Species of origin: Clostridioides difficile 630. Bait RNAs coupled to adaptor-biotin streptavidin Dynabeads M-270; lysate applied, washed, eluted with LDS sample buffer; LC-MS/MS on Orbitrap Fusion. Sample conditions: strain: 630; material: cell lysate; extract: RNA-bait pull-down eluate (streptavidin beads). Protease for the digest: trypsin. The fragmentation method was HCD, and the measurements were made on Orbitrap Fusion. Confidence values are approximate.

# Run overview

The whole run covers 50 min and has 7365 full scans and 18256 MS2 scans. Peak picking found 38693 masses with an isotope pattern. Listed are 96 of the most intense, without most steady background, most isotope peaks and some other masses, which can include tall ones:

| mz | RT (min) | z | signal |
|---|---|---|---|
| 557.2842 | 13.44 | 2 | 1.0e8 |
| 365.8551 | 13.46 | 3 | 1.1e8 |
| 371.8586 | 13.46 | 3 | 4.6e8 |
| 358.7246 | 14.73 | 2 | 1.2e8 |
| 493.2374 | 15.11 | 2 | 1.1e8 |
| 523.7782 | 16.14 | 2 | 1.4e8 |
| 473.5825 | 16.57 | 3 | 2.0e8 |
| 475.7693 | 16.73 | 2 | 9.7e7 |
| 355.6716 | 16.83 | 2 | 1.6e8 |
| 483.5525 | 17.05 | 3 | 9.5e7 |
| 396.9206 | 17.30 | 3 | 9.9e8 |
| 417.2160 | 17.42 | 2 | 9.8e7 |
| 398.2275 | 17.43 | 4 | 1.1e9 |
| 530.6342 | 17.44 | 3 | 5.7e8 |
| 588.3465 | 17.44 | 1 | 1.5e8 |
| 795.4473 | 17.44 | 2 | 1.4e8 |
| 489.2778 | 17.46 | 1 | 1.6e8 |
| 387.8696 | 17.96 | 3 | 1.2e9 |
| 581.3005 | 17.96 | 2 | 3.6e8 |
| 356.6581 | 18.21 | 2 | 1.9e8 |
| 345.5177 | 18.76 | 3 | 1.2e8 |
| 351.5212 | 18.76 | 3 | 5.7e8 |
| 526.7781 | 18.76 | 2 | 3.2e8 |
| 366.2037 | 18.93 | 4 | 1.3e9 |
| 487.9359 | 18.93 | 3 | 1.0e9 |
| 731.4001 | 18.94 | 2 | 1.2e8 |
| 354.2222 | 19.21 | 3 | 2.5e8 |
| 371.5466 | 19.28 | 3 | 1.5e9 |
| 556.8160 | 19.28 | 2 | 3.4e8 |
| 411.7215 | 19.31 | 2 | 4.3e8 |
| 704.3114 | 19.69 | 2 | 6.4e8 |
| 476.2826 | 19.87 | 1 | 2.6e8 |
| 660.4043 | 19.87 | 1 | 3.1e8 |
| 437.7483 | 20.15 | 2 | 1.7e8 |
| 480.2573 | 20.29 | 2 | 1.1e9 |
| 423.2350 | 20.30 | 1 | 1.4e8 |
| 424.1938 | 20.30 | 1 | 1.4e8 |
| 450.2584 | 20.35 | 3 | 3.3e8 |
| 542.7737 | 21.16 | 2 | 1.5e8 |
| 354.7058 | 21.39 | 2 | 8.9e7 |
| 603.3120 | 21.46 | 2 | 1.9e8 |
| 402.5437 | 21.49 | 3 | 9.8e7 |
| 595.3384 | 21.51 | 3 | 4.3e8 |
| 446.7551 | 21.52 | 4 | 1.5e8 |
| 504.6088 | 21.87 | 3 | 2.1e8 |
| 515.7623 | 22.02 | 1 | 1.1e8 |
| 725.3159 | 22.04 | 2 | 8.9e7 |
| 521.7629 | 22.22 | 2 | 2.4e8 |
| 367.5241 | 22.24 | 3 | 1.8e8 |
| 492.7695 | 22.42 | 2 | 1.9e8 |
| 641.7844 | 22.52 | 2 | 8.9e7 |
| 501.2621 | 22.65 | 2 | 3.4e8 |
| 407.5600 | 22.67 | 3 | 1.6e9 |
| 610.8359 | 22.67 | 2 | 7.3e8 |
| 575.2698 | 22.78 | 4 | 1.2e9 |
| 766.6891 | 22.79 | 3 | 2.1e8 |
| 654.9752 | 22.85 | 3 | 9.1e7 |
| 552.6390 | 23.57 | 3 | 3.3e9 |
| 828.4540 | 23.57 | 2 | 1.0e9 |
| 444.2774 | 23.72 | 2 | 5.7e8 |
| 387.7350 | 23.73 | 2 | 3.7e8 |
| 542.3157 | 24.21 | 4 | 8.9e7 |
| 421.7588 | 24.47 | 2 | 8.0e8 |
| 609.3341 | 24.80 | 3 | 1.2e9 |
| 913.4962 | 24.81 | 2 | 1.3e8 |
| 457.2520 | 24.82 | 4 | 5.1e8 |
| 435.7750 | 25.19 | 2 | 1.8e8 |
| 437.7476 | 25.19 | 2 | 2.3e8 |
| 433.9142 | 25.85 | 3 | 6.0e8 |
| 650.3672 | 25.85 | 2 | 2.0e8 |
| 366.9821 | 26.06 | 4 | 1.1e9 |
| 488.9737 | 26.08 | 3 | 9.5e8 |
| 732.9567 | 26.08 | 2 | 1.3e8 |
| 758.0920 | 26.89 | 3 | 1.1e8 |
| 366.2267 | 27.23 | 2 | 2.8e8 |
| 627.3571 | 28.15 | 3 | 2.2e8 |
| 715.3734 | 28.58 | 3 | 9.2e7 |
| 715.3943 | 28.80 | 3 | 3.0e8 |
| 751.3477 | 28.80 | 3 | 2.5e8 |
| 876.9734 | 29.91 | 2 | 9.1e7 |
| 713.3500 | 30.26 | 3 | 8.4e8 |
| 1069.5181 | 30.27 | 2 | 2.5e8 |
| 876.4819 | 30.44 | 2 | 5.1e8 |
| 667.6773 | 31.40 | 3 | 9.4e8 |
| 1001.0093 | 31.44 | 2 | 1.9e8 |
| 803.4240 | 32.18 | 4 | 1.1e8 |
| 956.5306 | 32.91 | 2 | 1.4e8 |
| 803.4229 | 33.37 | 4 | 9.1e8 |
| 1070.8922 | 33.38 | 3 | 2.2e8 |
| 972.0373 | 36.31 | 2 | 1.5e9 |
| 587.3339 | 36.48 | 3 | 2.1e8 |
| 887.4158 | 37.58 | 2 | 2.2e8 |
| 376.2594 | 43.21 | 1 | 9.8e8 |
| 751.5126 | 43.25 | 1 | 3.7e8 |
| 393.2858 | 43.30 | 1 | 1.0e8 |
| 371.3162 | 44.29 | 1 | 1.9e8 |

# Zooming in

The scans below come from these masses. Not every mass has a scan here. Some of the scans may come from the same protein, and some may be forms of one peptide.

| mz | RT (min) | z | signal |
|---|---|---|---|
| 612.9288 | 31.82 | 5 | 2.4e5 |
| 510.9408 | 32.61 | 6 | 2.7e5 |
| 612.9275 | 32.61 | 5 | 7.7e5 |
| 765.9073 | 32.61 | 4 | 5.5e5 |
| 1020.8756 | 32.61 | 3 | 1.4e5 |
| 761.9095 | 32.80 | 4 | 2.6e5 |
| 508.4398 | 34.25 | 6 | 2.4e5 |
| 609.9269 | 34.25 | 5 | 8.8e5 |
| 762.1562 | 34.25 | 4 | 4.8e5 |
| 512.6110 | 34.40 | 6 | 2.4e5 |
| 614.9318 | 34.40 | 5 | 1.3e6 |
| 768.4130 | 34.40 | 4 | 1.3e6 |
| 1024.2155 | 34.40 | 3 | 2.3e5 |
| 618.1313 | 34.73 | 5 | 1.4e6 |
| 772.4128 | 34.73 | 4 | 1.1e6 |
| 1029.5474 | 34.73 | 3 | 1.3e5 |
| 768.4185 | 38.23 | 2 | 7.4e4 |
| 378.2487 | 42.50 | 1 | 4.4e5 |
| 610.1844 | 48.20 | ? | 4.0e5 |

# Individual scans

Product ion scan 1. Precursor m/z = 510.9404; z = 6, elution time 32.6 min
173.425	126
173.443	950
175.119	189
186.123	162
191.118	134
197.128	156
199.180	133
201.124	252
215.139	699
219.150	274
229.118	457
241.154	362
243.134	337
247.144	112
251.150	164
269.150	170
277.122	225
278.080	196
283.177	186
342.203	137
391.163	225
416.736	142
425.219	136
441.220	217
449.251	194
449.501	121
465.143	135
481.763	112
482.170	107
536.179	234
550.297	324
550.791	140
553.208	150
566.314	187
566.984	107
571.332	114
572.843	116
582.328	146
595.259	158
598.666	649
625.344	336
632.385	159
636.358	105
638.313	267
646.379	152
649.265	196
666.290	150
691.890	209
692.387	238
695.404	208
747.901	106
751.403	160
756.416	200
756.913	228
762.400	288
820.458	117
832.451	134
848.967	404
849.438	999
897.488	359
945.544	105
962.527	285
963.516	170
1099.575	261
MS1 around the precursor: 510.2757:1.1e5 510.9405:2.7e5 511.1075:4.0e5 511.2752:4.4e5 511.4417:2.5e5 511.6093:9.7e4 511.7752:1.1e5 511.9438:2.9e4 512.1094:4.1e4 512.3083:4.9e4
Sequences that fit:
* IM[+31.9898]NFGAFVEILPGKEGLLHISHIAHER: fairly confident, 90%
Protein: Polyribonucleotide nucleotidyltransferase (pnp, Q18BI4)
Matched peaks: 175.119: y1 | 441.220: y3 | 625.344: y5 | 762.400: y6 | 849.438: y7 | 425.219: y7²⁺ | 962.527: y8 | 481.763: y8²⁺ | 1099.575: y9 | 550.297: y9²⁺ | 691.890: y12²⁺ | 756.416: y13²⁺ | 820.458: y14²⁺ | 848.967: y15²⁺ | 566.314: y15³⁺ | 897.488: y16²⁺ | 598.666: y16³⁺ | 636.358: y17³⁺ | 277.122: b2 | 391.163: b3 | 595.259: b5 | 666.290: b6 | 747.901: y13-NH3²⁺ | 649.265: b6-NH3 | 186.123: internal GK | 201.124: internal IS | 215.139: internal EI-CO | 219.150: internal FV-CO | 229.118: internal VE | 243.134: internal EI | 247.144: internal FV | 251.150: internal LH | 278.080: internal M[+31.9898]N | 283.177: internal PGK | 342.203: internal VEI | 482.170: internal M[+31.9898]NFG | 582.328: internal PGKEGL | 692.387: y12²⁺ iso1 | 756.913: y13²⁺ iso1

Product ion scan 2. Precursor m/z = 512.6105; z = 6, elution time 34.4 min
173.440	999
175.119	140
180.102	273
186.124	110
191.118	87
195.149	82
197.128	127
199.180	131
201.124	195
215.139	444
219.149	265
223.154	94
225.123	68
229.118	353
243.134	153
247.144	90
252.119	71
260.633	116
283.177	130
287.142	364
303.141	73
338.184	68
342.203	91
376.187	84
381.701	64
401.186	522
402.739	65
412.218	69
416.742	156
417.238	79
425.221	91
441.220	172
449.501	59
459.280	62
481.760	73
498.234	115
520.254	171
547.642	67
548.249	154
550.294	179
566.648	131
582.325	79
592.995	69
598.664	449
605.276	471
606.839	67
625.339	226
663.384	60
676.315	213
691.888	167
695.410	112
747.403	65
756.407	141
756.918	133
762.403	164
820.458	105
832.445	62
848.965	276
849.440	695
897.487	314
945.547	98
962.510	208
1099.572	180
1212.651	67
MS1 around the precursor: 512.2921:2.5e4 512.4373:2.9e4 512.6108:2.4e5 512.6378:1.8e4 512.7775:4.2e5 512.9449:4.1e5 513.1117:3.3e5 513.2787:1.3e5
Against scan 1, the neutral mass is about 10.02 Da heavier. Shared peaks include that scan's y9, y9²⁺, y12²⁺, y13²⁺, y14²⁺, y15²⁺, y16²⁺ and y16³⁺. Shifted by that mass: that scan's b2 to 287.142, b3 to 401.186, b5 to 605.276, b6 to 676.315.
Sequences that fit:
* [+26.0157]-IM[+15.9949]NFGAFVEILPGKEGLLHISHIAHER: fairly confident, 90%
Protein: Polyribonucleotide nucleotidyltransferase (pnp, Q18BI4)
Matched peaks: 175.119: y1 | 441.220: y3 | 625.339: y5 | 762.403: y6 | 381.701: y6²⁺ | 849.440: y7 | 425.221: y7²⁺ | 962.510: y8 | 481.760: y8²⁺ | 1099.572: y9 | 550.294: y9²⁺ | 1212.651: y10 | 606.839: y10²⁺ | 663.384: y11²⁺ | 691.888: y12²⁺ | 756.407: y13²⁺ | 820.458: y14²⁺ | 848.965: y15²⁺ | 897.487: y16²⁺ | 598.664: y16³⁺ | 287.142: b2 | 401.186: b3 | 548.249: b4 | 605.276: b5 | 676.315: b6 | 747.403: y13-H2O²⁺ | 186.124: internal GK | 201.124: internal IS | 215.139: internal EI-CO | 219.149: internal FV-CO | 225.123: internal EI-H2O | 229.118: internal VE | 243.134: internal EI | 247.144: internal FV | 283.177: internal PGK | 338.184: internal HIS | 342.203: internal VEI | 376.187: internal FVE | 412.218: internal PGKE | 582.325: internal PGKEGL

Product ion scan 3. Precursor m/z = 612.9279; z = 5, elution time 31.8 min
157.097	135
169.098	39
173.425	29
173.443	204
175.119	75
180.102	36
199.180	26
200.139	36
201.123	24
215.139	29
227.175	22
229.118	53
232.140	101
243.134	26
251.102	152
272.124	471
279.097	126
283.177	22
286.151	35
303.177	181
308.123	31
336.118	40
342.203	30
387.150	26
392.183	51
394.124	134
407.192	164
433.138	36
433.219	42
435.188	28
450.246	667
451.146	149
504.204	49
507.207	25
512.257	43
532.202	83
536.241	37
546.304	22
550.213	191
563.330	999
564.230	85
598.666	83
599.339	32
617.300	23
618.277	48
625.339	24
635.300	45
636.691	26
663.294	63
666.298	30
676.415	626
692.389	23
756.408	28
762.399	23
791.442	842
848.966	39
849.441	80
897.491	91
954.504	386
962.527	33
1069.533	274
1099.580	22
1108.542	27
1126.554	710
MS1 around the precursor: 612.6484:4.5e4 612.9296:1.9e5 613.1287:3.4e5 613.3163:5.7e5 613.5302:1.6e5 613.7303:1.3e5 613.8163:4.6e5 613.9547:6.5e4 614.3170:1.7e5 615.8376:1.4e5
Sequences that fit:
* IM[+31.9898]NFGAFVEILPGKEGLLHISHIAHER: doubtful, 35%
Protein: Polyribonucleotide nucleotidyltransferase (pnp, Q18BI4), if the peptide is right
Matched peaks: 175.119: y1 | 512.257: y4 | 625.339: y5 | 762.399: y6 | 849.441: y7 | 962.527: y8 | 1099.580: y9 | 756.408: y13²⁺ | 848.966: y15²⁺ | 897.491: y16²⁺ | 598.666: y16³⁺ | 666.298: b6 | 286.151: y2-H2O

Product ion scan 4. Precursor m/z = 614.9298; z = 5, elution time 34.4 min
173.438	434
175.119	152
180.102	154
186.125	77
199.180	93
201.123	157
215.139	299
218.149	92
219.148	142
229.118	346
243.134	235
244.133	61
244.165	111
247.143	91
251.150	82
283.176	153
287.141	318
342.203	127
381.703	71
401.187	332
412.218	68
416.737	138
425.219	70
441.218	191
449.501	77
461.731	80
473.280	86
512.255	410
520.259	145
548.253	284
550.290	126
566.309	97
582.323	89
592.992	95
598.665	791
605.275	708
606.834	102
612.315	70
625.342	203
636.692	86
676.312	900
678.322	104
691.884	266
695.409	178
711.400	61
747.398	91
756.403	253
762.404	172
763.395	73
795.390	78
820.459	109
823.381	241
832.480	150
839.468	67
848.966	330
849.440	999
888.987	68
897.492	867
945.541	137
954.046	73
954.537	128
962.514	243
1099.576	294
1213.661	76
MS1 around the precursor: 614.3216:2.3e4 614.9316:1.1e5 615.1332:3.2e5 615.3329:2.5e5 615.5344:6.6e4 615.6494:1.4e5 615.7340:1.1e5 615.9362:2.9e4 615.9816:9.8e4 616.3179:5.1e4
The same neutral mass as scan 2, in a different charge state and at about the same time. Shared peaks include scan 2's y9²⁺, y10²⁺, y12²⁺, y13²⁺, y14²⁺, y15²⁺, y16²⁺ and y16³⁺.
Sequences that fit:
* [+26.0157]-IM[+15.9949]NFGAFVEILPGKEGLLHISHIAHER: fairly confident, 90%
Protein: Polyribonucleotide nucleotidyltransferase (pnp, Q18BI4)
Matched peaks: 175.119: y1 | 441.218: y3 | 512.255: y4 | 625.342: y5 | 762.404: y6 | 381.703: y6²⁺ | 849.440: y7 | 425.219: y7²⁺ | 962.514: y8 | 1099.576: y9 | 550.290: y9²⁺ | 606.834: y10²⁺ | 691.884: y12²⁺ | 756.403: y13²⁺ | 820.459: y14²⁺ | 848.966: y15²⁺ | 566.309: y15³⁺ | 897.492: y16²⁺ | 598.665: y16³⁺ | 287.141: b2 | 401.187: b3 | 548.253: b4 | 605.275: b5 | 676.312: b6 | 823.381: b7 | 747.398: y13-H2O²⁺ | 888.987: y16-NH3²⁺ | 612.315: b6-CH4SO | 1213.661: b11-CH4SO | 520.259: a4 | 795.390: a7 | 186.125: internal GK | 201.123: internal IS | 215.139: internal EI-CO | 219.148: internal FV-CO | 229.118: internal VE | 243.134: internal EI | 247.143: internal FV | 251.150: internal LH | 283.176: internal PGK | 342.203: internal VEI | 412.218: internal PGKE | 582.323: internal PGKEGL

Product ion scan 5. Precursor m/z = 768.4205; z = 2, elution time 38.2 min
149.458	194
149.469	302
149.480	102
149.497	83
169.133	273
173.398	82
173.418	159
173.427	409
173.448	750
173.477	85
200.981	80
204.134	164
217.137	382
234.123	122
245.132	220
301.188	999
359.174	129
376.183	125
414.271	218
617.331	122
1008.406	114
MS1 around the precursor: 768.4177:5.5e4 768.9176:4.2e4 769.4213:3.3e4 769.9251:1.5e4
Sequences that fit:
* IMNFGAFVEILPGK: fairly confident, 90%
Protein: Polyribonucleotide nucleotidyltransferase (pnp, Q18BI4)
Matched peaks: 204.134: y2 | 301.188: y3 | 414.271: y4 | 245.132: b2 | 359.174: b3 | 217.137: a2

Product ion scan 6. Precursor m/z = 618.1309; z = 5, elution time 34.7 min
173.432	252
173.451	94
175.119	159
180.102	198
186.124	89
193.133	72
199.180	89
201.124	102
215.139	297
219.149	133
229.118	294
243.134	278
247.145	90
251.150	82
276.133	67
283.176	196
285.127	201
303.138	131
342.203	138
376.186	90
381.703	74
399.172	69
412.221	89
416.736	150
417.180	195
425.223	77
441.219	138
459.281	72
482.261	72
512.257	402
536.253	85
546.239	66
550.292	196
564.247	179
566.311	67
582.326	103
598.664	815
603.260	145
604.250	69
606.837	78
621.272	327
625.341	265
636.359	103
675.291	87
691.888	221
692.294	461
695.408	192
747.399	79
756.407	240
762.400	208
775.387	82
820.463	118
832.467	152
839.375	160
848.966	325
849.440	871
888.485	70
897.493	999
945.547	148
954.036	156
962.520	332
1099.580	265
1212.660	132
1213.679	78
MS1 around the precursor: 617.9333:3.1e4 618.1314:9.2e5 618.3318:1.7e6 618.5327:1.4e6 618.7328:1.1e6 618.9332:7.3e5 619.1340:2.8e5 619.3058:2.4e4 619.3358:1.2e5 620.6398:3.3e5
Relative to scan 2, the neutral mass is about 16.00 Da heavier. The peaks in common include that scan's y10, y10²⁺, y12²⁺, y13²⁺, y14²⁺, y15²⁺, y16²⁺ and y16³⁺. Shifted by that mass: that scan's b2 to 303.138, b3 to 417.180, b4 to 564.247, b5 to 621.272.
Sequences that fit:
* [+42.0106]-IM[+15.9949]NFGAFVEILPGKEGLLHISHIAHER: fairly confident, 90%
Protein: Polyribonucleotide nucleotidyltransferase (pnp, Q18BI4)
Matched peaks: 175.119: y1 | 441.219: y3 | 512.257: y4 | 625.341: y5 | 762.400: y6 | 381.703: y6²⁺ | 849.440: y7 | 425.223: y7²⁺ | 962.520: y8 | 1099.580: y9 | 550.292: y9²⁺ | 1212.660: y10 | 606.837: y10²⁺ | 691.888: y12²⁺ | 756.407: y13²⁺ | 820.463: y14²⁺ | 848.966: y15²⁺ | 566.311: y15³⁺ | 897.493: y16²⁺ | 598.664: y16³⁺ | 954.036: y17²⁺ | 636.359: y17³⁺ | 303.138: b2 | 417.180: b3 | 564.247: b4 | 621.272: b5 | 839.375: b7 | 747.399: y13-H2O²⁺ | 888.485: y16-H2O²⁺ | 285.127: b2-H2O | 399.172: b3-H2O | 546.239: b4-H2O | 603.260: b5-H2O | 604.250: b5-NH3 | 536.253: a4 | 186.124: internal GK | 201.124: internal IS | 215.139: internal EI-CO | 219.149: internal FV-CO | 229.118: internal VE | 243.134: internal EI | 247.145: internal FV | 251.150: internal LH | 276.133: internal FGA | 283.176: internal PGK | 342.203: internal VEI | 376.186: internal FVE | 412.221: internal PGKE | 582.326: internal PGKEGL

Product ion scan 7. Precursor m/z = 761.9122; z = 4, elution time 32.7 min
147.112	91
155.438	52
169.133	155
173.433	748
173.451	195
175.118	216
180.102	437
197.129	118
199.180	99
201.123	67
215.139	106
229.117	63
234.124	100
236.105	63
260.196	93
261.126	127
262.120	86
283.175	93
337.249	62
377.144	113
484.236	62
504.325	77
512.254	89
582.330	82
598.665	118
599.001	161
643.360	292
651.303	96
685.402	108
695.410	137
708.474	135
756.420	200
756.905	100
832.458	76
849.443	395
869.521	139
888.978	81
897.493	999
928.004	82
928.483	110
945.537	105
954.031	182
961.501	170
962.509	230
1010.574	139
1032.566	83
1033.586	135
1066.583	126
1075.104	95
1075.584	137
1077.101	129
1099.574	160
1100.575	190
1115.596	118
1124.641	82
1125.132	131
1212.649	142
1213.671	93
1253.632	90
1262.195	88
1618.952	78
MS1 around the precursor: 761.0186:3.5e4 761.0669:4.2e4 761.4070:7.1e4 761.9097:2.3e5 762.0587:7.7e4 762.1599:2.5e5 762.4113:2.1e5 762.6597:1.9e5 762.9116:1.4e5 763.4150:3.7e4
Relative to scan 4, the neutral mass is about 25.99 Da lighter. The peaks in common include that scan's y1, y4, y7, y8, y9, y13²⁺, y16²⁺ and y16³⁺.
Sequences that fit:
* IM[+15.9949]NFGAFVEILPGKEGLLHISHIAHER: confident, 99%
Protein: Polyribonucleotide nucleotidyltransferase (pnp, Q18BI4)
Matched peaks: 175.118: y1 | 512.254: y4 | 849.443: y7 | 962.509: y8 | 1099.574: y9 | 1212.649: y10 | 756.420: y13²⁺ | 897.493: y16²⁺ | 598.665: y16³⁺ | 954.031: y17²⁺ | 1010.574: y18²⁺ | 1075.104: y19²⁺ | 1124.641: y20²⁺ | 1262.195: y23²⁺ | 261.126: b2 | 888.978: y16-NH3²⁺ | 945.537: y17-NH3²⁺ | 1066.583: y19-NH3²⁺ | 197.129: b2-CH4SO | 283.175: internal PGK | 599.001: y16³⁺ iso1 | 1100.575: y9 iso1

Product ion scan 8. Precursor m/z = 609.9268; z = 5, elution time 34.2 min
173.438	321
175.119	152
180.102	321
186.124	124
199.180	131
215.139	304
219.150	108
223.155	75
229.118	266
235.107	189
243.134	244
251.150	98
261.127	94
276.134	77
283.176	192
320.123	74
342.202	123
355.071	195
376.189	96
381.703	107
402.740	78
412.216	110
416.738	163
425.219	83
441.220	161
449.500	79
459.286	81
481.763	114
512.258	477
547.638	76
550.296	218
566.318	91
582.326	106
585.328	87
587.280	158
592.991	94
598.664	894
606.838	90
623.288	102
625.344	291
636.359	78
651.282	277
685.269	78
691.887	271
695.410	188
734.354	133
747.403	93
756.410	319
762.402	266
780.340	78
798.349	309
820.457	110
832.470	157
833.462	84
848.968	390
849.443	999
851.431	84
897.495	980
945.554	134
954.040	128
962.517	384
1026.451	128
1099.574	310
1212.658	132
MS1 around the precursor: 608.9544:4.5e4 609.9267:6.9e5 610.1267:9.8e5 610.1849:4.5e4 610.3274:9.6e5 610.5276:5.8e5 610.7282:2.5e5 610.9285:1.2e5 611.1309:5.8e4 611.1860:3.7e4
Against scan 7, the neutral mass is about 0.98 Da heavier. The peaks in common include that scan's y7, y8, y9, y10, y13²⁺, y16²⁺, y16³⁺ and y17²⁺.
Sequences that fit:
* IM[+15.9949]N[+0.9840]FGAFVEILPGKEGLLHISHIAHER: fairly confident, 90%
Protein: Polyribonucleotide nucleotidyltransferase (pnp, Q18BI4)
Matched peaks: 175.119: y1 | 441.220: y3 | 512.258: y4 | 625.344: y5 | 762.402: y6 | 381.703: y6²⁺ | 849.443: y7 | 425.219: y7²⁺ | 962.517: y8 | 481.763: y8²⁺ | 1099.574: y9 | 550.296: y9²⁺ | 1212.658: y10 | 606.838: y10²⁺ | 691.887: y12²⁺ | 756.410: y13²⁺ | 820.457: y14²⁺ | 848.968: y15²⁺ | 566.318: y15³⁺ | 897.495: y16²⁺ | 598.664: y16³⁺ | 954.040: y17²⁺ | 636.359: y17³⁺ | 261.127: b2 | 651.282: b6 | 798.349: b7 | 1026.451: b9 | 747.403: y13-H2O²⁺ | 587.280: b6-CH4SO | 734.354: b7-CH4SO | 780.340: b7-H2O | 623.288: a6 | 186.124: internal GK | 215.139: internal EI-CO | 223.155: internal LH-CO | 229.118: internal VE | 243.134: internal EI | 251.150: internal LH | 276.134: internal FGA | 283.176: internal PGK | 320.123: internal N[+0.9840]FG | 342.202: internal VEI | 376.189: internal FVE | 412.216: internal PGKE | 582.326: internal PGKEGL

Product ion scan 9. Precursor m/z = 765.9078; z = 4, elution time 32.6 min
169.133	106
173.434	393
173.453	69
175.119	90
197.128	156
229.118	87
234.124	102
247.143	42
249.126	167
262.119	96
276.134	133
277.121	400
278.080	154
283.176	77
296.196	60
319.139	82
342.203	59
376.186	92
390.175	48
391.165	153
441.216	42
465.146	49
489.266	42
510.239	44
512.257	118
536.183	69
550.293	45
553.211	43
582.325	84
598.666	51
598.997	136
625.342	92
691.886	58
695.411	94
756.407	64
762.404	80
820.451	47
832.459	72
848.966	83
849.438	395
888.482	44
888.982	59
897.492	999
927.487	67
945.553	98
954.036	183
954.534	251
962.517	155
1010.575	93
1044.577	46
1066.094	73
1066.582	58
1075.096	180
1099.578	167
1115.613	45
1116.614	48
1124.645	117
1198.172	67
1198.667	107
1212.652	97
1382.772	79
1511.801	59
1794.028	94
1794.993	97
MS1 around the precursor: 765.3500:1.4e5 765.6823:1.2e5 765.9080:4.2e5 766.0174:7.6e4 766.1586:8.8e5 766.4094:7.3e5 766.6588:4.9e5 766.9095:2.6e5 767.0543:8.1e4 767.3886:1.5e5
The same neutral mass as scan 1, at another charge and at about the same time. Shared peaks include that scan's y9, y9²⁺, y12²⁺, y13²⁺, y14²⁺, y15²⁺, y16²⁺ and y16³⁺.
Sequences that fit:
* IM[+31.9898]NFGAFVEILPGKEGLLHISHIAHER: fairly confident, 85%
Protein: Polyribonucleotide nucleotidyltransferase (pnp, Q18BI4)
Matched peaks: 175.119: y1 | 441.216: y3 | 512.257: y4 | 625.342: y5 | 762.404: y6 | 849.438: y7 | 962.517: y8 | 1099.578: y9 | 550.293: y9²⁺ | 1212.652: y10 | 1382.772: y12 | 691.886: y12²⁺ | 1511.801: y13 | 756.407: y13²⁺ | 820.451: y14²⁺ | 848.966: y15²⁺ | 897.492: y16²⁺ | 598.666: y16³⁺ | 954.036: y17²⁺ | 1010.575: y18²⁺ | 1075.096: y19²⁺ | 1124.645: y20²⁺ | 1198.172: y21²⁺ | 277.121: b2 | 391.165: b3 | 888.482: y16-H2O²⁺ | 888.982: y16-NH3²⁺ | 1066.094: y19-H2O²⁺ | 1066.582: y19-NH3²⁺ | 1115.613: y20-H2O²⁺ | 249.126: a2 | 229.118: internal VE | 234.124: internal NF-CO | 247.143: internal FV | 262.119: internal NF | 276.134: internal FGA | 278.080: internal M[+31.9898]N | 283.176: internal PGK | 319.139: internal NFG | 342.203: internal VEI | 376.186: internal FVE | 390.175: internal NFGA | 582.325: internal PGKEGL | 954.534: y17²⁺ iso1 | 1198.667: y21²⁺ iso1

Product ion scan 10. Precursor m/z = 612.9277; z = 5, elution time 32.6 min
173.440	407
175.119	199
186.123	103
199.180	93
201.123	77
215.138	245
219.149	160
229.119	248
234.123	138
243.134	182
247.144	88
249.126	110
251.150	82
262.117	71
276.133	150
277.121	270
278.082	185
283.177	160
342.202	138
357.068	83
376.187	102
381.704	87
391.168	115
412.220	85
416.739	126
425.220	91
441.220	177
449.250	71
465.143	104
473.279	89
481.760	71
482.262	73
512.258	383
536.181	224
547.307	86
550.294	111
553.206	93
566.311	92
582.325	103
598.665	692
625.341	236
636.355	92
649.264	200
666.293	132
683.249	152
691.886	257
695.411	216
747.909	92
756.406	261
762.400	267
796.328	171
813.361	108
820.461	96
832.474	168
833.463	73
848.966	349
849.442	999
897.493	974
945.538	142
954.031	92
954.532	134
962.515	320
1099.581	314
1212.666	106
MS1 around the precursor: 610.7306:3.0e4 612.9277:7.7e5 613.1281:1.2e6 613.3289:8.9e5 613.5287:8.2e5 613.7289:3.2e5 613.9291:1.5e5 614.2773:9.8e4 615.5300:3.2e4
Same neutral mass as scan 9, at another charge and at about the same time. Shared peaks include that scan's y10, y12²⁺, y13²⁺, y14²⁺, y15²⁺, y16²⁺, y16³⁺ and y17²⁺.
Sequences that fit:
* IM[+31.9898]NFGAFVEILPGKEGLLHISHIAHER: fairly confident, 90%
Protein: Polyribonucleotide nucleotidyltransferase (pnp, Q18BI4)
Matched peaks: 175.119: y1 | 441.220: y3 | 512.258: y4 | 625.341: y5 | 762.400: y6 | 381.704: y6²⁺ | 849.442: y7 | 425.220: y7²⁺ | 962.515: y8 | 481.760: y8²⁺ | 1099.581: y9 | 550.294: y9²⁺ | 1212.666: y10 | 691.886: y12²⁺ | 756.406: y13²⁺ | 820.461: y14²⁺ | 547.307: y14³⁺ | 848.966: y15²⁺ | 566.311: y15³⁺ | 897.493: y16²⁺ | 598.665: y16³⁺ | 954.031: y17²⁺ | 636.355: y17³⁺ | 277.121: b2 | 391.168: b3 | 666.293: b6 | 813.361: b7 | 649.264: b6-NH3 | 796.328: b7-NH3 | 249.126: a2 | 186.123: internal GK | 201.123: internal IS | 215.138: internal EI-CO | 219.149: internal FV-CO | 229.119: internal VE | 234.123: internal NF-CO | 243.134: internal EI | 247.144: internal FV | 251.150: internal LH | 262.117: internal NF | 276.133: internal FGA | 278.082: internal M[+31.9898]N | 283.177: internal PGK | 342.202: internal VEI | 376.187: internal FVE | 412.220: internal PGKE | 582.325: internal PGKEGL | 482.262: y8²⁺ iso1 | 954.532: y17²⁺ iso1

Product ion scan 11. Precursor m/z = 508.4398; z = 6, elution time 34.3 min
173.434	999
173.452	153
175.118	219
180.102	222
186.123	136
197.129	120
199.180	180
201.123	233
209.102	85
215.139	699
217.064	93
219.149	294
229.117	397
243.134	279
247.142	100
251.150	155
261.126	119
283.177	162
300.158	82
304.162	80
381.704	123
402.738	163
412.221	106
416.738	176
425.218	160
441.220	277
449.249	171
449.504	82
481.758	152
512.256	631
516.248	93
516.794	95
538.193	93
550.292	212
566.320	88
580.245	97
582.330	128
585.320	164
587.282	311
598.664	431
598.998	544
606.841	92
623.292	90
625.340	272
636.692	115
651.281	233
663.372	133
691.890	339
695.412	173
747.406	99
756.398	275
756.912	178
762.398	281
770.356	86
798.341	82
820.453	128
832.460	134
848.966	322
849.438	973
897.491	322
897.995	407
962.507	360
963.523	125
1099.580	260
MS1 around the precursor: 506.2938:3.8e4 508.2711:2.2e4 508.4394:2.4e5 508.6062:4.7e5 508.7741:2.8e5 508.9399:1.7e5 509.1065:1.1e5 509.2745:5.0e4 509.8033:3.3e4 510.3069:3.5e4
Same neutral mass as scan 8, in a different charge state and at about the same time. Shared peaks include scan 8's y10²⁺, y12²⁺, y13²⁺, y14²⁺, y15²⁺, y15³⁺, y16²⁺ and y16³⁺.
Sequences that fit:
* IM[+15.9949]N[+0.9840]FGAFVEILPGKEGLLHISHIAHER: fairly confident, 95%
Protein: Polyribonucleotide nucleotidyltransferase (pnp, Q18BI4)
Matched peaks: 175.118: y1 | 304.162: y2 | 441.220: y3 | 512.256: y4 | 625.340: y5 | 762.398: y6 | 381.704: y6²⁺ | 849.438: y7 | 425.218: y7²⁺ | 962.507: y8 | 481.758: y8²⁺ | 1099.580: y9 | 550.292: y9²⁺ | 606.841: y10²⁺ | 663.372: y11²⁺ | 691.890: y12²⁺ | 756.398: y13²⁺ | 820.453: y14²⁺ | 848.966: y15²⁺ | 566.320: y15³⁺ | 897.491: y16²⁺ | 598.664: y16³⁺ | 261.126: b2 | 580.245: b5 | 651.281: b6 | 798.341: b7 | 747.406: y13-H2O²⁺ | 197.129: b2-CH4SO | 516.248: b5-CH4SO | 587.282: b6-CH4SO | 770.356: a7 | 186.123: internal GK | 201.123: internal IS | 209.102: internal AH | 215.139: internal EI-CO | 219.149: internal FV-CO | 229.117: internal VE | 243.134: internal EI | 247.142: internal FV | 251.150: internal LH | 283.177: internal PGK | 300.158: internal EGL | 412.221: internal PGKE | 598.998: y16³⁺ iso1 | 897.995: y16²⁺ iso1

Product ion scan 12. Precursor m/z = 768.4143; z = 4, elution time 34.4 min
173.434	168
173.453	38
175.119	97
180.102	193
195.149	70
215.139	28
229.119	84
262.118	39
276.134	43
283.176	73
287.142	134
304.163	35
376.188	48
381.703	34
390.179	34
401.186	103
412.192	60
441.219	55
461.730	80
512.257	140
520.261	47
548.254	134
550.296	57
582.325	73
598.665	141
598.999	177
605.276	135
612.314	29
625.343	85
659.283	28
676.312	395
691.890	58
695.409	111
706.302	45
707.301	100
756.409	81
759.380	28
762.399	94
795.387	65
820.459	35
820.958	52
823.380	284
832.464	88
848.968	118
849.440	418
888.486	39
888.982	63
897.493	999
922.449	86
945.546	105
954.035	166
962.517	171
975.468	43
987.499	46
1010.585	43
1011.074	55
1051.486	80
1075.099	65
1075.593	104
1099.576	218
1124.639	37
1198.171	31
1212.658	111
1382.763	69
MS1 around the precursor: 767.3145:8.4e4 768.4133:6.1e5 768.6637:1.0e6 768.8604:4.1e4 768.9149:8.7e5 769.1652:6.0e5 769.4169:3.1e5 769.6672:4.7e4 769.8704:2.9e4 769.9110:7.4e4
Relative to scan 6, the neutral mass is about 15.99 Da lighter. The peaks in common include that scan's y10, y12²⁺, y13²⁺, y14²⁺, y15²⁺, y16²⁺, y16³⁺ and y17²⁺. Moved by the same mass: that scan's b2 to 287.142, b3 to 401.186, b4 to 548.254, b5 to 605.276, b7 to 823.380.
Sequences that fit:
* [+42.0106]-IMNFGAFVEILPGKEGLLHISHIAHER: fairly confident, 90%
Protein: Polyribonucleotide nucleotidyltransferase (pnp, Q18BI4)
Matched peaks: 175.119: y1 | 304.163: y2 | 441.219: y3 | 512.257: y4 | 625.343: y5 | 762.399: y6 | 381.703: y6²⁺ | 849.440: y7 | 962.517: y8 | 1099.576: y9 | 550.296: y9²⁺ | 1212.658: y10 | 1382.763: y12 | 691.890: y12²⁺ | 756.409: y13²⁺ | 820.459: y14²⁺ | 848.968: y15²⁺ | 897.493: y16²⁺ | 598.665: y16³⁺ | 954.035: y17²⁺ | 1010.585: y18²⁺ | 1075.099: y19²⁺ | 1124.639: y20²⁺ | 1198.171: y21²⁺ | 287.142: b2 | 401.186: b3 | 548.254: b4 | 605.276: b5 | 676.312: b6 | 823.380: b7 | 922.449: b8 | 1051.486: b9 | 888.486: y16-H2O²⁺ | 888.982: y16-NH3²⁺ | 659.283: b6-NH3 | 520.261: a4 | 795.387: a7 | 229.119: internal VE | 262.118: internal NF | 276.134: internal FGA | 283.176: internal PGK | 376.188: internal FVE | 390.179: internal NFGA | 582.325: internal PGKEGL | 598.999: y16³⁺ iso1 | 820.958: y14²⁺ iso1 | 1075.593: y19²⁺ iso1

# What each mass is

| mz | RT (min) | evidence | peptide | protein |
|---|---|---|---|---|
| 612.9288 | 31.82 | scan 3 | IM[+31.9898]NFGAFVEILPGKEGLLHISHIAHER (only a guess) | pnp, if the peptide is right |
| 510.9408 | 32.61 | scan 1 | IM[+31.9898]NFGAFVEILPGKEGLLHISHIAHER | pnp |
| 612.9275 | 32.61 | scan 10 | IM[+31.9898]NFGAFVEILPGKEGLLHISHIAHER | pnp |
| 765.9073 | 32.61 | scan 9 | IM[+31.9898]NFGAFVEILPGKEGLLHISHIAHER | pnp |
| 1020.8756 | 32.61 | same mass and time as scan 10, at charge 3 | IM[+31.9898]NFGAFVEILPGKEGLLHISHIAHER | pnp |
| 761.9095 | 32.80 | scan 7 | IM[+15.9949]NFGAFVEILPGKEGLLHISHIAHER | pnp |
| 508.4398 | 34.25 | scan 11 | IM[+15.9949]N[+0.9840]FGAFVEILPGKEGLLHISHIAHER | pnp |
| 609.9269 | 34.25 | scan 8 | IM[+15.9949]N[+0.9840]FGAFVEILPGKEGLLHISHIAHER | pnp |
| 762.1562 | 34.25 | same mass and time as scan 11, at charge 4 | IM[+15.9949]N[+0.9840]FGAFVEILPGKEGLLHISHIAHER | pnp |
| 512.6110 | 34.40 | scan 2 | [+26.0157]-IM[+15.9949]NFGAFVEILPGKEGLLHISHIAHER | pnp |
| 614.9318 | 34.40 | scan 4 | [+26.0157]-IM[+15.9949]NFGAFVEILPGKEGLLHISHIAHER | pnp |
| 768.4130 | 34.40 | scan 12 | [+42.0106]-IMNFGAFVEILPGKEGLLHISHIAHER | pnp |
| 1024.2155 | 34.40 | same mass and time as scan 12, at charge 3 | [+42.0106]-IMNFGAFVEILPGKEGLLHISHIAHER | pnp |
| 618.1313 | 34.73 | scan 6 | [+42.0106]-IM[+15.9949]NFGAFVEILPGKEGLLHISHIAHER | pnp |
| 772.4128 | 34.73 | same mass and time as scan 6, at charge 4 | [+42.0106]-IM[+15.9949]NFGAFVEILPGKEGLLHISHIAHER | pnp |
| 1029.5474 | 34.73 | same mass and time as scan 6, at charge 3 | [+42.0106]-IM[+15.9949]NFGAFVEILPGKEGLLHISHIAHER | pnp |
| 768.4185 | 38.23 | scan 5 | IMNFGAFVEILPGK | pnp |
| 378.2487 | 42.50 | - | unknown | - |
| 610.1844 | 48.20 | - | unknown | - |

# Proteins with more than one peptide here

- Scans 1, 2, 4, 5, 6, 7, 8, 9, 10, 11 and 12: 2 peptides of Polyribonucleotide nucleotidyltransferase (pnp, Q18BI4). These scans cover residues 634-660 of its 703 residues. Scan 3 may belong here too.